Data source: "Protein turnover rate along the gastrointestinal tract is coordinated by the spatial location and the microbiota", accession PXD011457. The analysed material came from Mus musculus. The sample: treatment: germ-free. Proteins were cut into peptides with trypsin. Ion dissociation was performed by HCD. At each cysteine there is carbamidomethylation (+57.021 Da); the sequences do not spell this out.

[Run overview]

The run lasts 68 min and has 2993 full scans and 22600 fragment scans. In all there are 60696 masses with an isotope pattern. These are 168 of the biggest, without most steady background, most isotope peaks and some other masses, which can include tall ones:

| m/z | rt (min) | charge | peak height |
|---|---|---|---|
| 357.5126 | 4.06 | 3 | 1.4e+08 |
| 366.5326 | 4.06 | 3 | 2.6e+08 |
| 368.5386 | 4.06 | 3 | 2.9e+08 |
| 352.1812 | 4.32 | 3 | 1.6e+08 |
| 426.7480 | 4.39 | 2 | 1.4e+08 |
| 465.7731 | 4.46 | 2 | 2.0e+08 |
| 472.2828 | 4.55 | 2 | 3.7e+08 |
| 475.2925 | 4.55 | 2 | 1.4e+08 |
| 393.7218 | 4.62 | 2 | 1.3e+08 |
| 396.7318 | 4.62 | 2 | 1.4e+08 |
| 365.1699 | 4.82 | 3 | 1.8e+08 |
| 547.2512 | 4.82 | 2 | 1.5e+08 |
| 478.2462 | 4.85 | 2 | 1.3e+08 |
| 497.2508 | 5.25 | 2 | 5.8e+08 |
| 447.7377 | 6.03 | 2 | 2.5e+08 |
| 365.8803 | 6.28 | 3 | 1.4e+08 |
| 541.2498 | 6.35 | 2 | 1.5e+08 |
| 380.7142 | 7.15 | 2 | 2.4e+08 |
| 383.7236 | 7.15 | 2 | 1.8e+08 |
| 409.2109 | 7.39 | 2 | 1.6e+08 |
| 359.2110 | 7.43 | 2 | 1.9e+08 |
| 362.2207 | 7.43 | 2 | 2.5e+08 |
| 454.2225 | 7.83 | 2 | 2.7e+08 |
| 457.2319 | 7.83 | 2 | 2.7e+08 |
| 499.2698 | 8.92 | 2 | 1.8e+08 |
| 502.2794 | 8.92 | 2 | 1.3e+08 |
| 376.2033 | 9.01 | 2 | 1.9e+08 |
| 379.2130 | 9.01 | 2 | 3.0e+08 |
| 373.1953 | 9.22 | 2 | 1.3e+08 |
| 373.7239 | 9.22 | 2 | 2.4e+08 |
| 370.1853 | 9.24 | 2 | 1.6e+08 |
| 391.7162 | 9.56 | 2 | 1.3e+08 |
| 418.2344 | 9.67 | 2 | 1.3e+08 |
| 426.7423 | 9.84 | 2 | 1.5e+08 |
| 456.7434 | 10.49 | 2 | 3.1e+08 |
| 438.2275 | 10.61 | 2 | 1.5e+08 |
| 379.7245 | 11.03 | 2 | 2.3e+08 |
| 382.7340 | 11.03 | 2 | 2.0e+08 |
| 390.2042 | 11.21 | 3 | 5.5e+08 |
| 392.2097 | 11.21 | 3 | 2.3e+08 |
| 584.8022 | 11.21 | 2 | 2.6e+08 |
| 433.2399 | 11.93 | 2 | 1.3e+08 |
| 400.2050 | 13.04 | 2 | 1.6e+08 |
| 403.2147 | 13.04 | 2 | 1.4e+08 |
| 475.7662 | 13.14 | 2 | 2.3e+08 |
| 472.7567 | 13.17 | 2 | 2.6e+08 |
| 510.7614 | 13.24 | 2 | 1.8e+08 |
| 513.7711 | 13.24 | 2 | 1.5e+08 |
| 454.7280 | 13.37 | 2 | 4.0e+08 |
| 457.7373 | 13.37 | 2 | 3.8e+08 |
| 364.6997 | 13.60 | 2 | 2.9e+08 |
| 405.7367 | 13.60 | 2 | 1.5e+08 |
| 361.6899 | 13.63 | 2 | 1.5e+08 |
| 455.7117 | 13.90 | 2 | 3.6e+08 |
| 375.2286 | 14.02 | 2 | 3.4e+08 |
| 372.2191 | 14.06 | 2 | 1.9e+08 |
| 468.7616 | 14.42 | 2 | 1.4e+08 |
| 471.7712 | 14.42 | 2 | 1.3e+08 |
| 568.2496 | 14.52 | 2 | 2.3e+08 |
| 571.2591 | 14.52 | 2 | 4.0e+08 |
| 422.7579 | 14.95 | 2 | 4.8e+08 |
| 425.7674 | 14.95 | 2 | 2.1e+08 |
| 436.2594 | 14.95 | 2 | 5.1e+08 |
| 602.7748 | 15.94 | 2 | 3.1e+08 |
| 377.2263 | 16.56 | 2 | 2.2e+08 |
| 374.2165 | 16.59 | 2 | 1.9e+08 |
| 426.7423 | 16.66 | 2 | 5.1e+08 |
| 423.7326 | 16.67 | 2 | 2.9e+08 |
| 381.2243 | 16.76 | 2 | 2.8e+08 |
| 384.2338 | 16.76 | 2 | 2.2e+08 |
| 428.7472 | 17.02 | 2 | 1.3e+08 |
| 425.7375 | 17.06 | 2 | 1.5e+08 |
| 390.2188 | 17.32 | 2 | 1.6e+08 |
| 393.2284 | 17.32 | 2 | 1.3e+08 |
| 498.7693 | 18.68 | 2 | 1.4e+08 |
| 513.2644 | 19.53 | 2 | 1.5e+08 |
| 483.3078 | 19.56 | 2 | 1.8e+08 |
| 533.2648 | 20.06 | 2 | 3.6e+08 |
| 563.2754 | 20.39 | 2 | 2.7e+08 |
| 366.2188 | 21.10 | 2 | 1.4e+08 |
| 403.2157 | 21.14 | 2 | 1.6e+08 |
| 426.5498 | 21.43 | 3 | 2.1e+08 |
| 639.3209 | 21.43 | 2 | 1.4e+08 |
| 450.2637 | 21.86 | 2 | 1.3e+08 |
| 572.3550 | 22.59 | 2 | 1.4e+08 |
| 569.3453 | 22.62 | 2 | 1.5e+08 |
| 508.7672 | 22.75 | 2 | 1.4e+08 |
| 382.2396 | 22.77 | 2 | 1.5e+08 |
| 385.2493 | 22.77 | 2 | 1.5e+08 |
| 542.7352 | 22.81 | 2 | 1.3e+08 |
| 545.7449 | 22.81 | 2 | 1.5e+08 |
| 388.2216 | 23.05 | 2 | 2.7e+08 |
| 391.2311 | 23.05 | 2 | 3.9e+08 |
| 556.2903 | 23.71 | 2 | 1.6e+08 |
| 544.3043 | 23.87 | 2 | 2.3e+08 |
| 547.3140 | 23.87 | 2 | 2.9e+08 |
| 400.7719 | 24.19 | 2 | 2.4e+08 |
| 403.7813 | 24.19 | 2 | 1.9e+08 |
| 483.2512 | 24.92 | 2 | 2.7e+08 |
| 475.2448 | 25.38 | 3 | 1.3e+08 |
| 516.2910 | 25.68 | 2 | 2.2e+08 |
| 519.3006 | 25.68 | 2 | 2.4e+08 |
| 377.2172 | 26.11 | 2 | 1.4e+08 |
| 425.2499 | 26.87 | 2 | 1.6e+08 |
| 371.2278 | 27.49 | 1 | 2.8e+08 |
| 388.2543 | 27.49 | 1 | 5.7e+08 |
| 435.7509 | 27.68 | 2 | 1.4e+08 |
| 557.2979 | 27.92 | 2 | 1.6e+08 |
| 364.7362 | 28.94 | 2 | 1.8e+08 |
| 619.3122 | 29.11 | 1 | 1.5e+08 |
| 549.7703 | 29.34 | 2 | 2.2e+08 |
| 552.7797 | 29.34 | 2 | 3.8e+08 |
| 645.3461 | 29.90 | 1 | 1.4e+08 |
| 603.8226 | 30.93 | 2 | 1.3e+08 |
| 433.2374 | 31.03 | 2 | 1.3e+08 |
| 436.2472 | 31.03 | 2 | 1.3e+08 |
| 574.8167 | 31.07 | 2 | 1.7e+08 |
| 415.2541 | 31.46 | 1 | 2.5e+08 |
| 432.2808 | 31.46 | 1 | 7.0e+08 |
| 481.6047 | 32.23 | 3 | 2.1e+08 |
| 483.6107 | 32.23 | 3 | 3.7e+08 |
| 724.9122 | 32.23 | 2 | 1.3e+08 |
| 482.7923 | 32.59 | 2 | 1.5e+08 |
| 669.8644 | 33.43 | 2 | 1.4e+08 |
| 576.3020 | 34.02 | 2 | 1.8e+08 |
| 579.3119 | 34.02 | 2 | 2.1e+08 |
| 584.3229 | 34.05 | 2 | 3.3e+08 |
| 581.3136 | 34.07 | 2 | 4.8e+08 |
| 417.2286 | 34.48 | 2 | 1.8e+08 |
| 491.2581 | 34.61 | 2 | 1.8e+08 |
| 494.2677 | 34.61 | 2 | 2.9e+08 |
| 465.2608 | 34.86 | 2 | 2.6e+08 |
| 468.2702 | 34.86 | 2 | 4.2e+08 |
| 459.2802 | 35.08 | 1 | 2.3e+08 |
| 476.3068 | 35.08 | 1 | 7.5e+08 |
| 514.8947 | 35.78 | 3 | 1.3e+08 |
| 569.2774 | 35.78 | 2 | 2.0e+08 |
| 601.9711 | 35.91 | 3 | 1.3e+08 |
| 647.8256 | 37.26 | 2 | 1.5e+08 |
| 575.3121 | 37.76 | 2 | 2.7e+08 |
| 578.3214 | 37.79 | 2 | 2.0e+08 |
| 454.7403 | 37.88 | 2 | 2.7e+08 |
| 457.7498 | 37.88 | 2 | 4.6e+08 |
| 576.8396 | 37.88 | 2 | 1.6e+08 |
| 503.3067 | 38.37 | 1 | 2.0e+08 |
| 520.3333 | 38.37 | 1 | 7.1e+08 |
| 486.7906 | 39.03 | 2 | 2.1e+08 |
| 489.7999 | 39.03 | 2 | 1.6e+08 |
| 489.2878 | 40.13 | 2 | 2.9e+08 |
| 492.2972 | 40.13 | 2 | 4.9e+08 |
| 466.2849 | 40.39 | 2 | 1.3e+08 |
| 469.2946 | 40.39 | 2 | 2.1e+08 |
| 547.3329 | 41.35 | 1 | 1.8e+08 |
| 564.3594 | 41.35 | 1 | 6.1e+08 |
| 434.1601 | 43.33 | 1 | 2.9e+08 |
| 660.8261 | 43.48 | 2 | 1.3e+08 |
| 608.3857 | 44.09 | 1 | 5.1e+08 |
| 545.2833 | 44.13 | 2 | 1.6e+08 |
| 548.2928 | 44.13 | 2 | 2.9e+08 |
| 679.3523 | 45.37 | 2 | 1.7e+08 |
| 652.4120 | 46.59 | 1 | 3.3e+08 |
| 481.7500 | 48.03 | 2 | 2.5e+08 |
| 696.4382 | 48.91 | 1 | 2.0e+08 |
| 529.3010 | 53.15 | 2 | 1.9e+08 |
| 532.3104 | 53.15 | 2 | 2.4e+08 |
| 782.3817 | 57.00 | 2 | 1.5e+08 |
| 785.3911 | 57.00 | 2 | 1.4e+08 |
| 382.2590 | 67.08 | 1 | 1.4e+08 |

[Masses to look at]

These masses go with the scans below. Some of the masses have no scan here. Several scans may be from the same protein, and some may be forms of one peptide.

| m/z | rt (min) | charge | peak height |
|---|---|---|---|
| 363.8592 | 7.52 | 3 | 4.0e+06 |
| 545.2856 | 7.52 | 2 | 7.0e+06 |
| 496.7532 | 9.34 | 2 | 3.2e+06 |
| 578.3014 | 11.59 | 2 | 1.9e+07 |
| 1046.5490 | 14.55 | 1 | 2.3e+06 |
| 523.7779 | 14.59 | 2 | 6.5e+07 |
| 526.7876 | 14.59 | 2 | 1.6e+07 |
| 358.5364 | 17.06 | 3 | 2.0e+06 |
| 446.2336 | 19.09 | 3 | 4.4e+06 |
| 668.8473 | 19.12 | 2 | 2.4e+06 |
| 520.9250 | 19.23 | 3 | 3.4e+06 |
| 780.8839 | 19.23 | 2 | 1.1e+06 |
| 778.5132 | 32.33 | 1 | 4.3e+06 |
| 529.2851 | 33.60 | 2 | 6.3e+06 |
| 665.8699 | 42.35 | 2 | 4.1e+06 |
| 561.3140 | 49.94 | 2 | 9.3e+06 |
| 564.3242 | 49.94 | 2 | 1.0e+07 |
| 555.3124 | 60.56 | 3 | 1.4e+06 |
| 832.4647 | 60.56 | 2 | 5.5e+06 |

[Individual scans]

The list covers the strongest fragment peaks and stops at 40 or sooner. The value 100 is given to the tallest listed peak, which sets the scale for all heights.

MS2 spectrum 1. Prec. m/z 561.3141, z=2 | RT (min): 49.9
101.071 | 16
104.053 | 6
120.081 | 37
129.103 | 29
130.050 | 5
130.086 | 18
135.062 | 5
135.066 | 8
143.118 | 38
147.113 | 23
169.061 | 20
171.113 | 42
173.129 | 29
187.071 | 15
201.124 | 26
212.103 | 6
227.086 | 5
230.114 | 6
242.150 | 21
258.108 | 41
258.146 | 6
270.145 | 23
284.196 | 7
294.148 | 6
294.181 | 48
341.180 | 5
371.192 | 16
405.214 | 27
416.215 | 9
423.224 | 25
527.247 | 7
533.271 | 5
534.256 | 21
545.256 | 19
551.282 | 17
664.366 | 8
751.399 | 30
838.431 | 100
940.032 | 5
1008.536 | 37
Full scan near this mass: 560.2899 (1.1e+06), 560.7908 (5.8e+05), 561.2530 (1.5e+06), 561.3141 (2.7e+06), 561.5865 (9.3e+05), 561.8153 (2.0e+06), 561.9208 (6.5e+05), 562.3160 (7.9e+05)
Proposed peptides:
1) LGISSLQEFK	0.99
From: Tumor protein D52 (Tpd52, Q62393)
Peak labels:
147.11,y1
294.18,y2
423.22,y3
551.28,y4
664.37,y5
751.40,y6
838.43,y7
1008.54,y9
171.11,b2
284.20,b3
129.10,y1-H2O
130.09,y1-NH3
405.21,y3-H2O
533.27,y4-H2O
534.26,y4-NH3
143.12,a2
173.13,internal IS-CO
201.12,internal IS
230.11,internal QE-CO
242.15,internal LQ
258.11,internal QE
258.15,internal GIS
371.19,internal LQE
416.22,internal SSLQ
101.07,Q immonium
120.08,F immonium

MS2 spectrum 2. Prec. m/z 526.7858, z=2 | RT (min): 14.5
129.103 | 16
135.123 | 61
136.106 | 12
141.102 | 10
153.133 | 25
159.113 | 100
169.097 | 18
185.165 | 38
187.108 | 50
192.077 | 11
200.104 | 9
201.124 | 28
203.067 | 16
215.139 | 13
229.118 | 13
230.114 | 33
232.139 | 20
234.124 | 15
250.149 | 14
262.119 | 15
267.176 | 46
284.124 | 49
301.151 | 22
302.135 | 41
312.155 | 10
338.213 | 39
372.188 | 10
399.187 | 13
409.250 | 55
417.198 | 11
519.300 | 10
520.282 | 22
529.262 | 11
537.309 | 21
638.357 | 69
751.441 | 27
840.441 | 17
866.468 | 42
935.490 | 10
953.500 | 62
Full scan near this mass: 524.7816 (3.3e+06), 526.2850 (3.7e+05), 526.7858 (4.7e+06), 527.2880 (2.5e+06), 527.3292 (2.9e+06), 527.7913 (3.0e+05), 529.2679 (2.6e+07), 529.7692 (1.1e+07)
Proposed peptides:
1) VSDLTQAANK(+6)	0.99
From: Desmin (Des, P31001)
Peak labels:
153.13,y1
267.18,y2
338.21,y3
409.25,y4
537.31,y5
638.36,y6
751.44,y7
866.47,y8
953.50,y9
187.11,b2
302.14,b3
135.12,y1-H2O
136.11,y1-NH3
250.15,y2-NH3
520.28,y5-NH3
935.49,y9-H2O
169.10,b2-H2O
284.12,b3-H2O
159.11,a2
200.10,internal QA
201.12,internal DL-CO
203.07,internal SD
215.14,internal LT
229.12,internal DL
230.11,internal TQ
301.15,internal TQA
372.19,internal TQAA
417.20,internal SDLT

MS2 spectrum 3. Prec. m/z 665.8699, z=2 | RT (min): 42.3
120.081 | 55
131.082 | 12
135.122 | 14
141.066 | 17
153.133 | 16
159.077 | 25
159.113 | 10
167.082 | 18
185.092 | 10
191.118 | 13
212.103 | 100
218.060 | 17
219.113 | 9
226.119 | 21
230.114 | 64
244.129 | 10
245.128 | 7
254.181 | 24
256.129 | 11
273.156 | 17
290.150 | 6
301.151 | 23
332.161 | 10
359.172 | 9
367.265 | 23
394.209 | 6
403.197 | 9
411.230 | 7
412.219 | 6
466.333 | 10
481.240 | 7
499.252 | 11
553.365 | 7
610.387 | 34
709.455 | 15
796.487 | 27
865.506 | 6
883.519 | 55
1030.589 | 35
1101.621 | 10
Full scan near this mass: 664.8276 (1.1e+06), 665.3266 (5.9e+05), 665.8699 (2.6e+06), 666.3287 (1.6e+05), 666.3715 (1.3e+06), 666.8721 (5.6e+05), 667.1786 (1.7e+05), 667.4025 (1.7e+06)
Proposed peptides:
1) ASAAFSSVGSVITK(+6)	0.99
From: Tumor protein D52 (Tpd52, Q62393)
Peak labels:
153.13,y1
254.18,y2
367.27,y3
466.33,y4
553.37,y5
610.39,y6
709.46,y7
796.49,y8
883.52,y9
1030.59,y10
1101.62,y11
159.08,b2
230.11,b3
301.15,b4
135.12,y1-H2O
865.51,y9-H2O
141.07,b2-H2O
212.10,b3-H2O
131.08,a2
273.16,a4
191.12,internal AF-CO
219.11,internal AF
226.12,internal SVG-H2O
244.13,internal SVG
290.15,internal AAF
120.08,F immonium

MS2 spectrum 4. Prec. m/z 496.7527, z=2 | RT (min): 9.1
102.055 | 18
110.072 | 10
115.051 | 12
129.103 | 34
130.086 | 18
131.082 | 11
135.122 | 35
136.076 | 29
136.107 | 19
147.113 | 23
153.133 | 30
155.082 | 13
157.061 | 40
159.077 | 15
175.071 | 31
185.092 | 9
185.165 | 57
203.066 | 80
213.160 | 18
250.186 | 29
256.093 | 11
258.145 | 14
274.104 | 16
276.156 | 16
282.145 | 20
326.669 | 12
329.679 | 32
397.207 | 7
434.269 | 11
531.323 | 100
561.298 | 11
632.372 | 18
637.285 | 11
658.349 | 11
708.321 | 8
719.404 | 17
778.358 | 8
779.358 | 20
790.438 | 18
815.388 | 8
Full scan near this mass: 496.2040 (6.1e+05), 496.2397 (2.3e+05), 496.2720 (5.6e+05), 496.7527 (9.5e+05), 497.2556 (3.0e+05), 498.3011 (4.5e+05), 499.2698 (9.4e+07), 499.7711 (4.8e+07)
Proposed peptides:
1) SDASTPPSPK(+6)	0.99
From: Calnexin (Canx, P35564)
Peak labels:
153.13,y1
250.19,y2
434.27,y4
531.32,y5
632.37,y6
719.40,y7
790.44,y8
203.07,b2
274.10,b3
135.12,y1-H2O
136.11,y1-NH3
256.09,b3-H2O
175.07,a2
131.08,internal AS-CO
159.08,internal AS
185.09,internal PS
282.15,internal PPS

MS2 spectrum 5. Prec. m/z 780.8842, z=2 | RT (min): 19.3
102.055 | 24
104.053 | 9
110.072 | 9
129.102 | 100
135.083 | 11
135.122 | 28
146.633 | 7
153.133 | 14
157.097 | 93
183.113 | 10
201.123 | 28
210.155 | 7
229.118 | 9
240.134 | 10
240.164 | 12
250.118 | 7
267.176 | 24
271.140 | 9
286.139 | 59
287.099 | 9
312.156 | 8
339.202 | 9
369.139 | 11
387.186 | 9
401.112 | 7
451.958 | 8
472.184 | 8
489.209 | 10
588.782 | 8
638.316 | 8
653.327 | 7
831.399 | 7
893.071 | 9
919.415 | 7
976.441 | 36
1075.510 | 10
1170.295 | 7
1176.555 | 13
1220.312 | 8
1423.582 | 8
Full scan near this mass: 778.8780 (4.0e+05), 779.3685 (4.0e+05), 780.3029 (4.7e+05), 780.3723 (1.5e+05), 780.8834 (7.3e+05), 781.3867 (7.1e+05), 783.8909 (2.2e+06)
Proposed peptides:
1) GVEVTVGHEQEEGGK(+6)	0.99
From: Glutamine amidotransferase-like class 1 domain-containing protein 3, mitochondrial (Gatd3, Q9D172)
Peak labels:
153.13,y1
210.16,y2
267.18,y3
919.42,y8
976.44,y9
1075.51,y10
1176.56,y11
588.78,y11^2
638.32,y12^2
157.10,b2
286.14,b3
135.12,y1-H2O
129.10,a2
183.11,internal VT-H2O
201.12,internal VT
229.12,internal VE
102.06,E immonium
110.07,H immonium

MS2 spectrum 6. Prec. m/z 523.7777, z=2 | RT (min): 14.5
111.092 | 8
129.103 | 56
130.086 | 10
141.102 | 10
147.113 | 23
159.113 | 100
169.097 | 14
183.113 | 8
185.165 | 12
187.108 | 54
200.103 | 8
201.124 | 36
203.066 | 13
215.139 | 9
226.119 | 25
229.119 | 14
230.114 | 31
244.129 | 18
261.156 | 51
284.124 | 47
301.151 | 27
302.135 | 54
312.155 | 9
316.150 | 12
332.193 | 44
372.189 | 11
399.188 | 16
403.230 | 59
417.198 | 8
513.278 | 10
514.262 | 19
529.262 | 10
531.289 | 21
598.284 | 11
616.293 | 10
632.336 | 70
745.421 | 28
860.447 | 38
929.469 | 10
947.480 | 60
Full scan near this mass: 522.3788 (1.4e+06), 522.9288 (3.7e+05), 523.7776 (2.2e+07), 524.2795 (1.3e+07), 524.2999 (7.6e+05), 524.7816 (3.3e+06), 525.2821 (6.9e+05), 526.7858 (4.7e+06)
Compared with scan 2, the neutral mass is about 6.02 Da lighter. Recurring here: scan 2's b2 and b3. Moved by the same mass: scan 2's y1 to 147.11, y2 to 261.16, y3 to 332.19, y4 to 403.23, y5 to 531.29.
Proposed peptides:
1) VSDLTQAANK	0.99
From: Desmin (Des, P31001)
Peak labels:
147.11,y1
261.16,y2
332.19,y3
403.23,y4
531.29,y5
632.34,y6
745.42,y7
860.45,y8
947.48,y9
187.11,b2
302.14,b3
129.10,y1-H2O
130.09,y1-NH3
244.13,y2-NH3
514.26,y5-NH3
929.47,y9-H2O
169.10,b2-H2O
284.12,b3-H2O
159.11,a2
200.10,internal QA
201.12,internal DL-CO
203.07,internal SD
215.14,internal LT
229.12,internal DL
230.11,internal TQ
301.15,internal TQA
316.15,internal SDL
372.19,internal TQAA
417.20,internal SDLT

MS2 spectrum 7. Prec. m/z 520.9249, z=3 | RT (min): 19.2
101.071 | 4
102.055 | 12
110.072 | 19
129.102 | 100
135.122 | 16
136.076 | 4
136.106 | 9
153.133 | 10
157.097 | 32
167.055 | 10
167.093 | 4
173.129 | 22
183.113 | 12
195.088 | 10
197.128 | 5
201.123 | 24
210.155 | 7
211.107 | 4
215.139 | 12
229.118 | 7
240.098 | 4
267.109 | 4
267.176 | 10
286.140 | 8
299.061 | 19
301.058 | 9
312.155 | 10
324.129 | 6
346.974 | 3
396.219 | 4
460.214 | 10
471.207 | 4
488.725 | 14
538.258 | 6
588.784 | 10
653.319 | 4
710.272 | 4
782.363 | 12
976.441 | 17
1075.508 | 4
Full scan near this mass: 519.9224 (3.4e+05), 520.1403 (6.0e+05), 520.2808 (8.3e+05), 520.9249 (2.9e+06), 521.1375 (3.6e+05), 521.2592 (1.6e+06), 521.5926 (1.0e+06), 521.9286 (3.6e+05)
Same neutral mass as scan 5, at another charge and at about the same time. Recurring here: scan 5's b2, b3, y1, y2, y3, y9, y10 and y11^2.
Proposed peptides:
1) GVEVTVGHEQEEGGK(+6)	0.99
From: Glutamine amidotransferase-like class 1 domain-containing protein 3, mitochondrial (Gatd3, Q9D172)
Peak labels:
153.13,y1
210.16,y2
267.18,y3
396.22,y4
653.32,y6
782.36,y7
460.21,y8^2
976.44,y9
488.73,y9^2
1075.51,y10
538.26,y10^2
588.78,y11^2
157.10,b2
286.14,b3
135.12,y1-H2O
136.11,y1-NH3
129.10,a2
167.09,internal GH-CO
173.13,internal VT-CO
183.11,internal VT-H2O
195.09,internal GH
201.12,internal VT
211.11,internal VE-H2O
229.12,internal VE
267.11,internal HE
324.13,internal GHE
101.07,Q immonium
102.06,E immonium
110.07,H immonium

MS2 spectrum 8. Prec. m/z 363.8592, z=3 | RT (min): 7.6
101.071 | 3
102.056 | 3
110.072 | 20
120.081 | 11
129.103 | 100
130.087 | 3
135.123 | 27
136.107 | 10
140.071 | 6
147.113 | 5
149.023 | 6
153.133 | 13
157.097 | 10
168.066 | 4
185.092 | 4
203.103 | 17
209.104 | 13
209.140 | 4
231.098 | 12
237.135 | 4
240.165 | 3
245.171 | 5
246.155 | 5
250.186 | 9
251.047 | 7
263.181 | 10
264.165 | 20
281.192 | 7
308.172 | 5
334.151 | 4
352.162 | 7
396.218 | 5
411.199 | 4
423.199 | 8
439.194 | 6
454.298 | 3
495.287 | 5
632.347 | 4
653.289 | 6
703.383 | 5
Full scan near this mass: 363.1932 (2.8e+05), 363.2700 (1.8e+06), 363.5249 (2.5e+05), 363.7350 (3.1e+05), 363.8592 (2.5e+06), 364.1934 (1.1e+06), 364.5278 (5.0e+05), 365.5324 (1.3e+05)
Proposed peptides:
1) GVTEAHVDQK(+6)	0.99
From: Glutamine amidotransferase-like class 1 domain-containing protein 3, mitochondrial (Gatd3, Q9D172)
Peak labels:
153.13,y1
281.19,y2
396.22,y3
495.29,y4
632.35,y5
703.38,y6
157.10,b2
135.12,y1-H2O
136.11,y1-NH3
263.18,y2-H2O
264.17,y2-NH3
129.10,a2
203.10,internal TE-CO
209.10,internal AH
209.14,internal HV-CO
231.10,internal TE
237.14,internal HV
308.17,internal AHV
352.16,internal HVD
423.20,internal AHVD
439.19,internal TEAH
101.07,Q immonium
102.06,E immonium
110.07,H immonium

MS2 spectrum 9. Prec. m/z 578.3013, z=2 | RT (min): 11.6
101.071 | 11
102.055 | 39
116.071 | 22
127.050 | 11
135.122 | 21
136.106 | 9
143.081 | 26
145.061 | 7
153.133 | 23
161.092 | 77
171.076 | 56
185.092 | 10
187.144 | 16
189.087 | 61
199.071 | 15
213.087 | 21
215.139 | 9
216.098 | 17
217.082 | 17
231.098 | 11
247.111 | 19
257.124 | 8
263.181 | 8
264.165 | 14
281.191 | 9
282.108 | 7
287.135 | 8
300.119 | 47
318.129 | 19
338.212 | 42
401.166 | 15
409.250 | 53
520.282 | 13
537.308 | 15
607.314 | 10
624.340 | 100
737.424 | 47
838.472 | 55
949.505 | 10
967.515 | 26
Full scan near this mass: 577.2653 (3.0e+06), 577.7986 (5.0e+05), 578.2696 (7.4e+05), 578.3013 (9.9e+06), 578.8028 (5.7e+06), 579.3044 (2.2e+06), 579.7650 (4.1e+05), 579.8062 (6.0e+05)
Proposed peptides:
1) TSETLSQAGQK(+6)	0.99
From: Tumor protein D52 (Tpd52, Q62393)
Peak labels:
153.13,y1
281.19,y2
338.21,y3
409.25,y4
537.31,y5
624.34,y6
737.42,y7
838.47,y8
967.52,y9
189.09,b2
318.13,b3
135.12,y1-H2O
136.11,y1-NH3
263.18,y2-H2O
264.17,y2-NH3
520.28,y5-NH3
607.31,y6-NH3
949.51,y9-H2O
171.08,b2-H2O
300.12,b3-H2O
401.17,b4-H2O
161.09,a2
187.14,internal TL-CO
199.07,internal SE-H2O
213.09,internal ET-H2O
215.14,internal TL
216.10,internal SQ
217.08,internal SE
231.10,internal ET
257.12,internal QAG
287.14,internal SQA
101.07,Q immonium
102.06,E immonium

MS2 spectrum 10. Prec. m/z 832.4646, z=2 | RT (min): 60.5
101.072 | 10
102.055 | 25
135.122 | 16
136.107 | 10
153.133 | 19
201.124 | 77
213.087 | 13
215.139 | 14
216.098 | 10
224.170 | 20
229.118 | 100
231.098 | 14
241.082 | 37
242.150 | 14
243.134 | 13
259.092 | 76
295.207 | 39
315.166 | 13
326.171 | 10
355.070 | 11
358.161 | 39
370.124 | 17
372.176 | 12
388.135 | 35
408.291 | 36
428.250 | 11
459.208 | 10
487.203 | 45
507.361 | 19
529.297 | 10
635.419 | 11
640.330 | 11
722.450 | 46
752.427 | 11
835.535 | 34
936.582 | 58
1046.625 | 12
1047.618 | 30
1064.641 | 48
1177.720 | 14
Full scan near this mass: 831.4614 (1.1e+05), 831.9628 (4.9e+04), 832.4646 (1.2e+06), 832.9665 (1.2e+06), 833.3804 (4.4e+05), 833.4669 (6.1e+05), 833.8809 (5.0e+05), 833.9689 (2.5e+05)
Proposed peptides:
1) VEEEIQTLSQVLAAK(+6)	0.99
From: Tumor protein D52 (Tpd52, Q62393)
Peak labels:
153.13,y1
224.17,y2
295.21,y3
408.29,y4
507.36,y5
635.42,y6
722.45,y7
835.54,y8
936.58,y9
1064.64,y10
1177.72,y11
229.12,b2
358.16,b3
487.20,b4
135.12,y1-H2O
136.11,y1-NH3
1046.63,y10-H2O
1047.62,y10-NH3
201.12,a2
459.21,a4
215.14,internal TL
216.10,internal SQ
231.10,internal EE-CO
241.08,internal EE-H2O
242.15,internal IQ
243.13,internal EI
259.09,internal EE
315.17,internal SQV
370.12,internal EEE-H2O
372.18,internal EEI
388.14,internal EEE
428.25,internal LSQV
101.07,Q immonium
102.06,E immonium

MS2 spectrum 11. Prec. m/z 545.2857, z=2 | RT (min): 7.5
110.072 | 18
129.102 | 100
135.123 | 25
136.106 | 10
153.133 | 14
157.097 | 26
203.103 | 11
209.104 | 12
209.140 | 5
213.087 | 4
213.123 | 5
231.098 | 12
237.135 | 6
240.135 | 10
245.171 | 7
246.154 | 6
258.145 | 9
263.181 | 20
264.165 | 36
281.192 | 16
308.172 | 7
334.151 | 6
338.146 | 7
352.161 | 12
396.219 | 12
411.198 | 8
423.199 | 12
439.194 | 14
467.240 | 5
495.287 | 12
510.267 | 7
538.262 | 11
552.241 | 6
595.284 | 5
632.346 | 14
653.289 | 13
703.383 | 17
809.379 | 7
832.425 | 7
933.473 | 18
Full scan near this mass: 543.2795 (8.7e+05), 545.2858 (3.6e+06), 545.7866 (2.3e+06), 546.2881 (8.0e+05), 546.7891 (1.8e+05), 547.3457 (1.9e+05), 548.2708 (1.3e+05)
The same neutral mass as scan 8, at another charge and at about the same time. Recurring here: that scan's b2, y1, y2, y3, y4, y5 and y6.
Proposed peptides:
1) GVTEAHVDQK(+6)	0.99
From: Glutamine amidotransferase-like class 1 domain-containing protein 3, mitochondrial (Gatd3, Q9D172)
Peak labels:
153.13,y1
281.19,y2
396.22,y3
495.29,y4
632.35,y5
703.38,y6
832.43,y7
933.47,y8
467.24,y8^2
157.10,b2
258.15,b3
595.28,b6
809.38,b8
135.12,y1-H2O
136.11,y1-NH3
263.18,y2-H2O
264.17,y2-NH3
240.14,b3-H2O
129.10,a2
203.10,internal TE-CO
209.10,internal AH
209.14,internal HV-CO
213.09,internal TE-H2O
231.10,internal TE
237.14,internal HV
308.17,internal AHV
338.15,internal EAH
352.16,internal HVD
423.20,internal AHVD
439.19,internal TEAH
110.07,H immonium

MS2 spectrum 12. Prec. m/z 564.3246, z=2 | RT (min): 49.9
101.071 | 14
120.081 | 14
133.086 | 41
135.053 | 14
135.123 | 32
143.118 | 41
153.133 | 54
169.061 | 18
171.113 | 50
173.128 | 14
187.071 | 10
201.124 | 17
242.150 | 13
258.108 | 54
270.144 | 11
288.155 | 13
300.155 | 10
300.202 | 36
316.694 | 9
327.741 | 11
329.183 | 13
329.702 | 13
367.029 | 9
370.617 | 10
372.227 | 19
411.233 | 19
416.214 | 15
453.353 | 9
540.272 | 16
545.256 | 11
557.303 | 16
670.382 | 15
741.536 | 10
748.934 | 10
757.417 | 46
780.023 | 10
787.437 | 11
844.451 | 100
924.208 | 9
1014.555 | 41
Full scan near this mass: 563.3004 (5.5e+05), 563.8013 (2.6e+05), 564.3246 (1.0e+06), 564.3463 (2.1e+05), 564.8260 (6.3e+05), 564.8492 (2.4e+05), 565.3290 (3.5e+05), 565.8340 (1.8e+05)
Compared with scan 1, this peptide measures about 6.02 Da heavier. Recurring here: that scan's b2. Moved by the same mass: scan 1's y1 to 153.13, y2 to 300.20, y4 to 557.30, y5 to 670.38, y6 to 757.42.
Proposed peptides:
1) LGISSLQEFK(+6)	0.99
From: Tumor protein D52 (Tpd52, Q62393)
Peak labels:
153.13,y1
300.20,y2
557.30,y4
670.38,y5
757.42,y6
844.45,y7
1014.56,y9
171.11,b2
135.12,y1-H2O
411.23,y3-H2O
540.27,y4-NH3
143.12,a2
173.13,internal IS-CO
201.12,internal IS
242.15,internal LQ
258.11,internal QE
270.14,internal ISS-H2O
288.16,internal ISS
329.18,internal SLQ
416.21,internal SSLQ
101.07,Q immonium
120.08,F immonium

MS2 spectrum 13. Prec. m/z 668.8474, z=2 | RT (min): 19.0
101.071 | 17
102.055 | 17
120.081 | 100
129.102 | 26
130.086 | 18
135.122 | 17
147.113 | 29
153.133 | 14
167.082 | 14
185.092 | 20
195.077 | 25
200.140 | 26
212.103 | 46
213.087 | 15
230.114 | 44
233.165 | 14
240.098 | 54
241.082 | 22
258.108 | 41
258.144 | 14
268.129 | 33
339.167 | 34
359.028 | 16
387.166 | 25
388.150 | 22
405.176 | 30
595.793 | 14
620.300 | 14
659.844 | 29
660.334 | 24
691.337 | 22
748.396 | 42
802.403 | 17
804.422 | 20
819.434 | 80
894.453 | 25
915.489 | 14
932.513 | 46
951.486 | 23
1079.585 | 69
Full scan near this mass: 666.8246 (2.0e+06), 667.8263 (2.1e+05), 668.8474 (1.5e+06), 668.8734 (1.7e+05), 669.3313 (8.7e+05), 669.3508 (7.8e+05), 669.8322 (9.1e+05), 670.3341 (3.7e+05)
Proposed peptides:
1) QEFLATRTNEK	0.99
From: Desmin (Des, P31001)
Peak labels:
147.11,y1
748.40,y6
819.43,y7
932.51,y8
1079.59,y9
258.11,b2
405.18,b3
595.79,b10^2
129.10,y1-H2O
130.09,y1-NH3
258.14,y2-H2O
802.40,y7-NH3
915.49,y8-NH3
240.10,b2-H2O
241.08,b2-NH3
387.17,b3-H2O
388.15,b3-NH3
101.07,a1
230.11,a2
659.84,precursor-H2O^2
660.33,precursor-NH3^2
102.06,E immonium
120.08,F immonium

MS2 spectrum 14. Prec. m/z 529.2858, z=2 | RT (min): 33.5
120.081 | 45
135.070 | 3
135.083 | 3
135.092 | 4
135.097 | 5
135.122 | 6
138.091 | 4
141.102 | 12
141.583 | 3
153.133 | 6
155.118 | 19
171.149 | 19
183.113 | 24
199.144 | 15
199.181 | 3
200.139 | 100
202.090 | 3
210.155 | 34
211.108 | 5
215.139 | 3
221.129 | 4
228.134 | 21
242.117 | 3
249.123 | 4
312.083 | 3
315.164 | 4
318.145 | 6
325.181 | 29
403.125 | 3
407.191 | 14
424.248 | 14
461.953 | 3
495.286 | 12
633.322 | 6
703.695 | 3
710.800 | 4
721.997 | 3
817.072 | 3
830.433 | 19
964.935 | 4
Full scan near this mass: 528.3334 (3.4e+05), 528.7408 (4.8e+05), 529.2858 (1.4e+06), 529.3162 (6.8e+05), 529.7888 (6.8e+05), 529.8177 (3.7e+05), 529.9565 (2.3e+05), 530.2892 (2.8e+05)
Proposed peptides:
1) NLSTFAVDGK(+6)	0.99
From: Glutamine amidotransferase-like class 1 domain-containing protein 3, mitochondrial (Gatd3, Q9D172)
Peak labels:
153.13,y1
210.16,y2
325.18,y3
424.25,y4
495.29,y5
830.43,y8
228.13,b2
315.16,b3
135.12,y1-H2O
211.11,b2-NH3
200.14,a2
221.13,internal TF-CO
249.12,internal TF
407.19,internal STFA
120.08,F immonium

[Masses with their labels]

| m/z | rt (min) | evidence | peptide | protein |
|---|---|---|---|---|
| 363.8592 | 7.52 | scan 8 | GVTEAHVDQK(+6) | Gatd3 |
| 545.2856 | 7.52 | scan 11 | GVTEAHVDQK(+6) | Gatd3 |
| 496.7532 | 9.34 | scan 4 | SDASTPPSPK(+6) | Canx |
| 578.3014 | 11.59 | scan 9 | TSETLSQAGQK(+6) | Tpd52 |
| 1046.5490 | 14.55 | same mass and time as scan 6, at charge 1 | VSDLTQAANK | Des |
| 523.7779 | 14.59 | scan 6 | VSDLTQAANK | Des |
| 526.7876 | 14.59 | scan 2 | VSDLTQAANK(+6) | Des |
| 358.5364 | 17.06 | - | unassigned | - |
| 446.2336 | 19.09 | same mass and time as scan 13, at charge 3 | QEFLATRTNEK | Des |
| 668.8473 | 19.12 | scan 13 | QEFLATRTNEK | Des |
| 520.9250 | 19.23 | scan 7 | GVEVTVGHEQEEGGK(+6) | Gatd3 |
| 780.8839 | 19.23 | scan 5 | GVEVTVGHEQEEGGK(+6) | Gatd3 |
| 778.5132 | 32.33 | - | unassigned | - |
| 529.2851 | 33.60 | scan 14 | NLSTFAVDGK(+6) | Gatd3 |
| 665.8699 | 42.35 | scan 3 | ASAAFSSVGSVITK(+6) | Tpd52 |
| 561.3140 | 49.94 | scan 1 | LGISSLQEFK | Tpd52 |
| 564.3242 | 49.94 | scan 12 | LGISSLQEFK(+6) | Tpd52 |
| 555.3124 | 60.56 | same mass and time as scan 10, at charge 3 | VEEEIQTLSQVLAAK(+6) | Tpd52 |
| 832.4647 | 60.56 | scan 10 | VEEEIQTLSQVLAAK(+6) | Tpd52 |

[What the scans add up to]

- Scans 1, 3, 9, 10 and 12: 4 peptides of Tumor protein D52 (Tpd52, Q62393). These scans cover residues 85-99, 110-119 and 138-162 of its 224 residues.
- Scans 2, 6 and 13: 2 peptides of Desmin (Des, P31001). These scans cover residues 98-108 and 299-308 of its 469 residues.
- Scans 5, 7, 8, 11 and 14: 3 peptides of Glutamine amidotransferase-like class 1 domain-containing protein 3, mitochondrial (Gatd3, Q9D172). These scans cover residues 140-149, 187-201 and 222-231 of its 266 residues.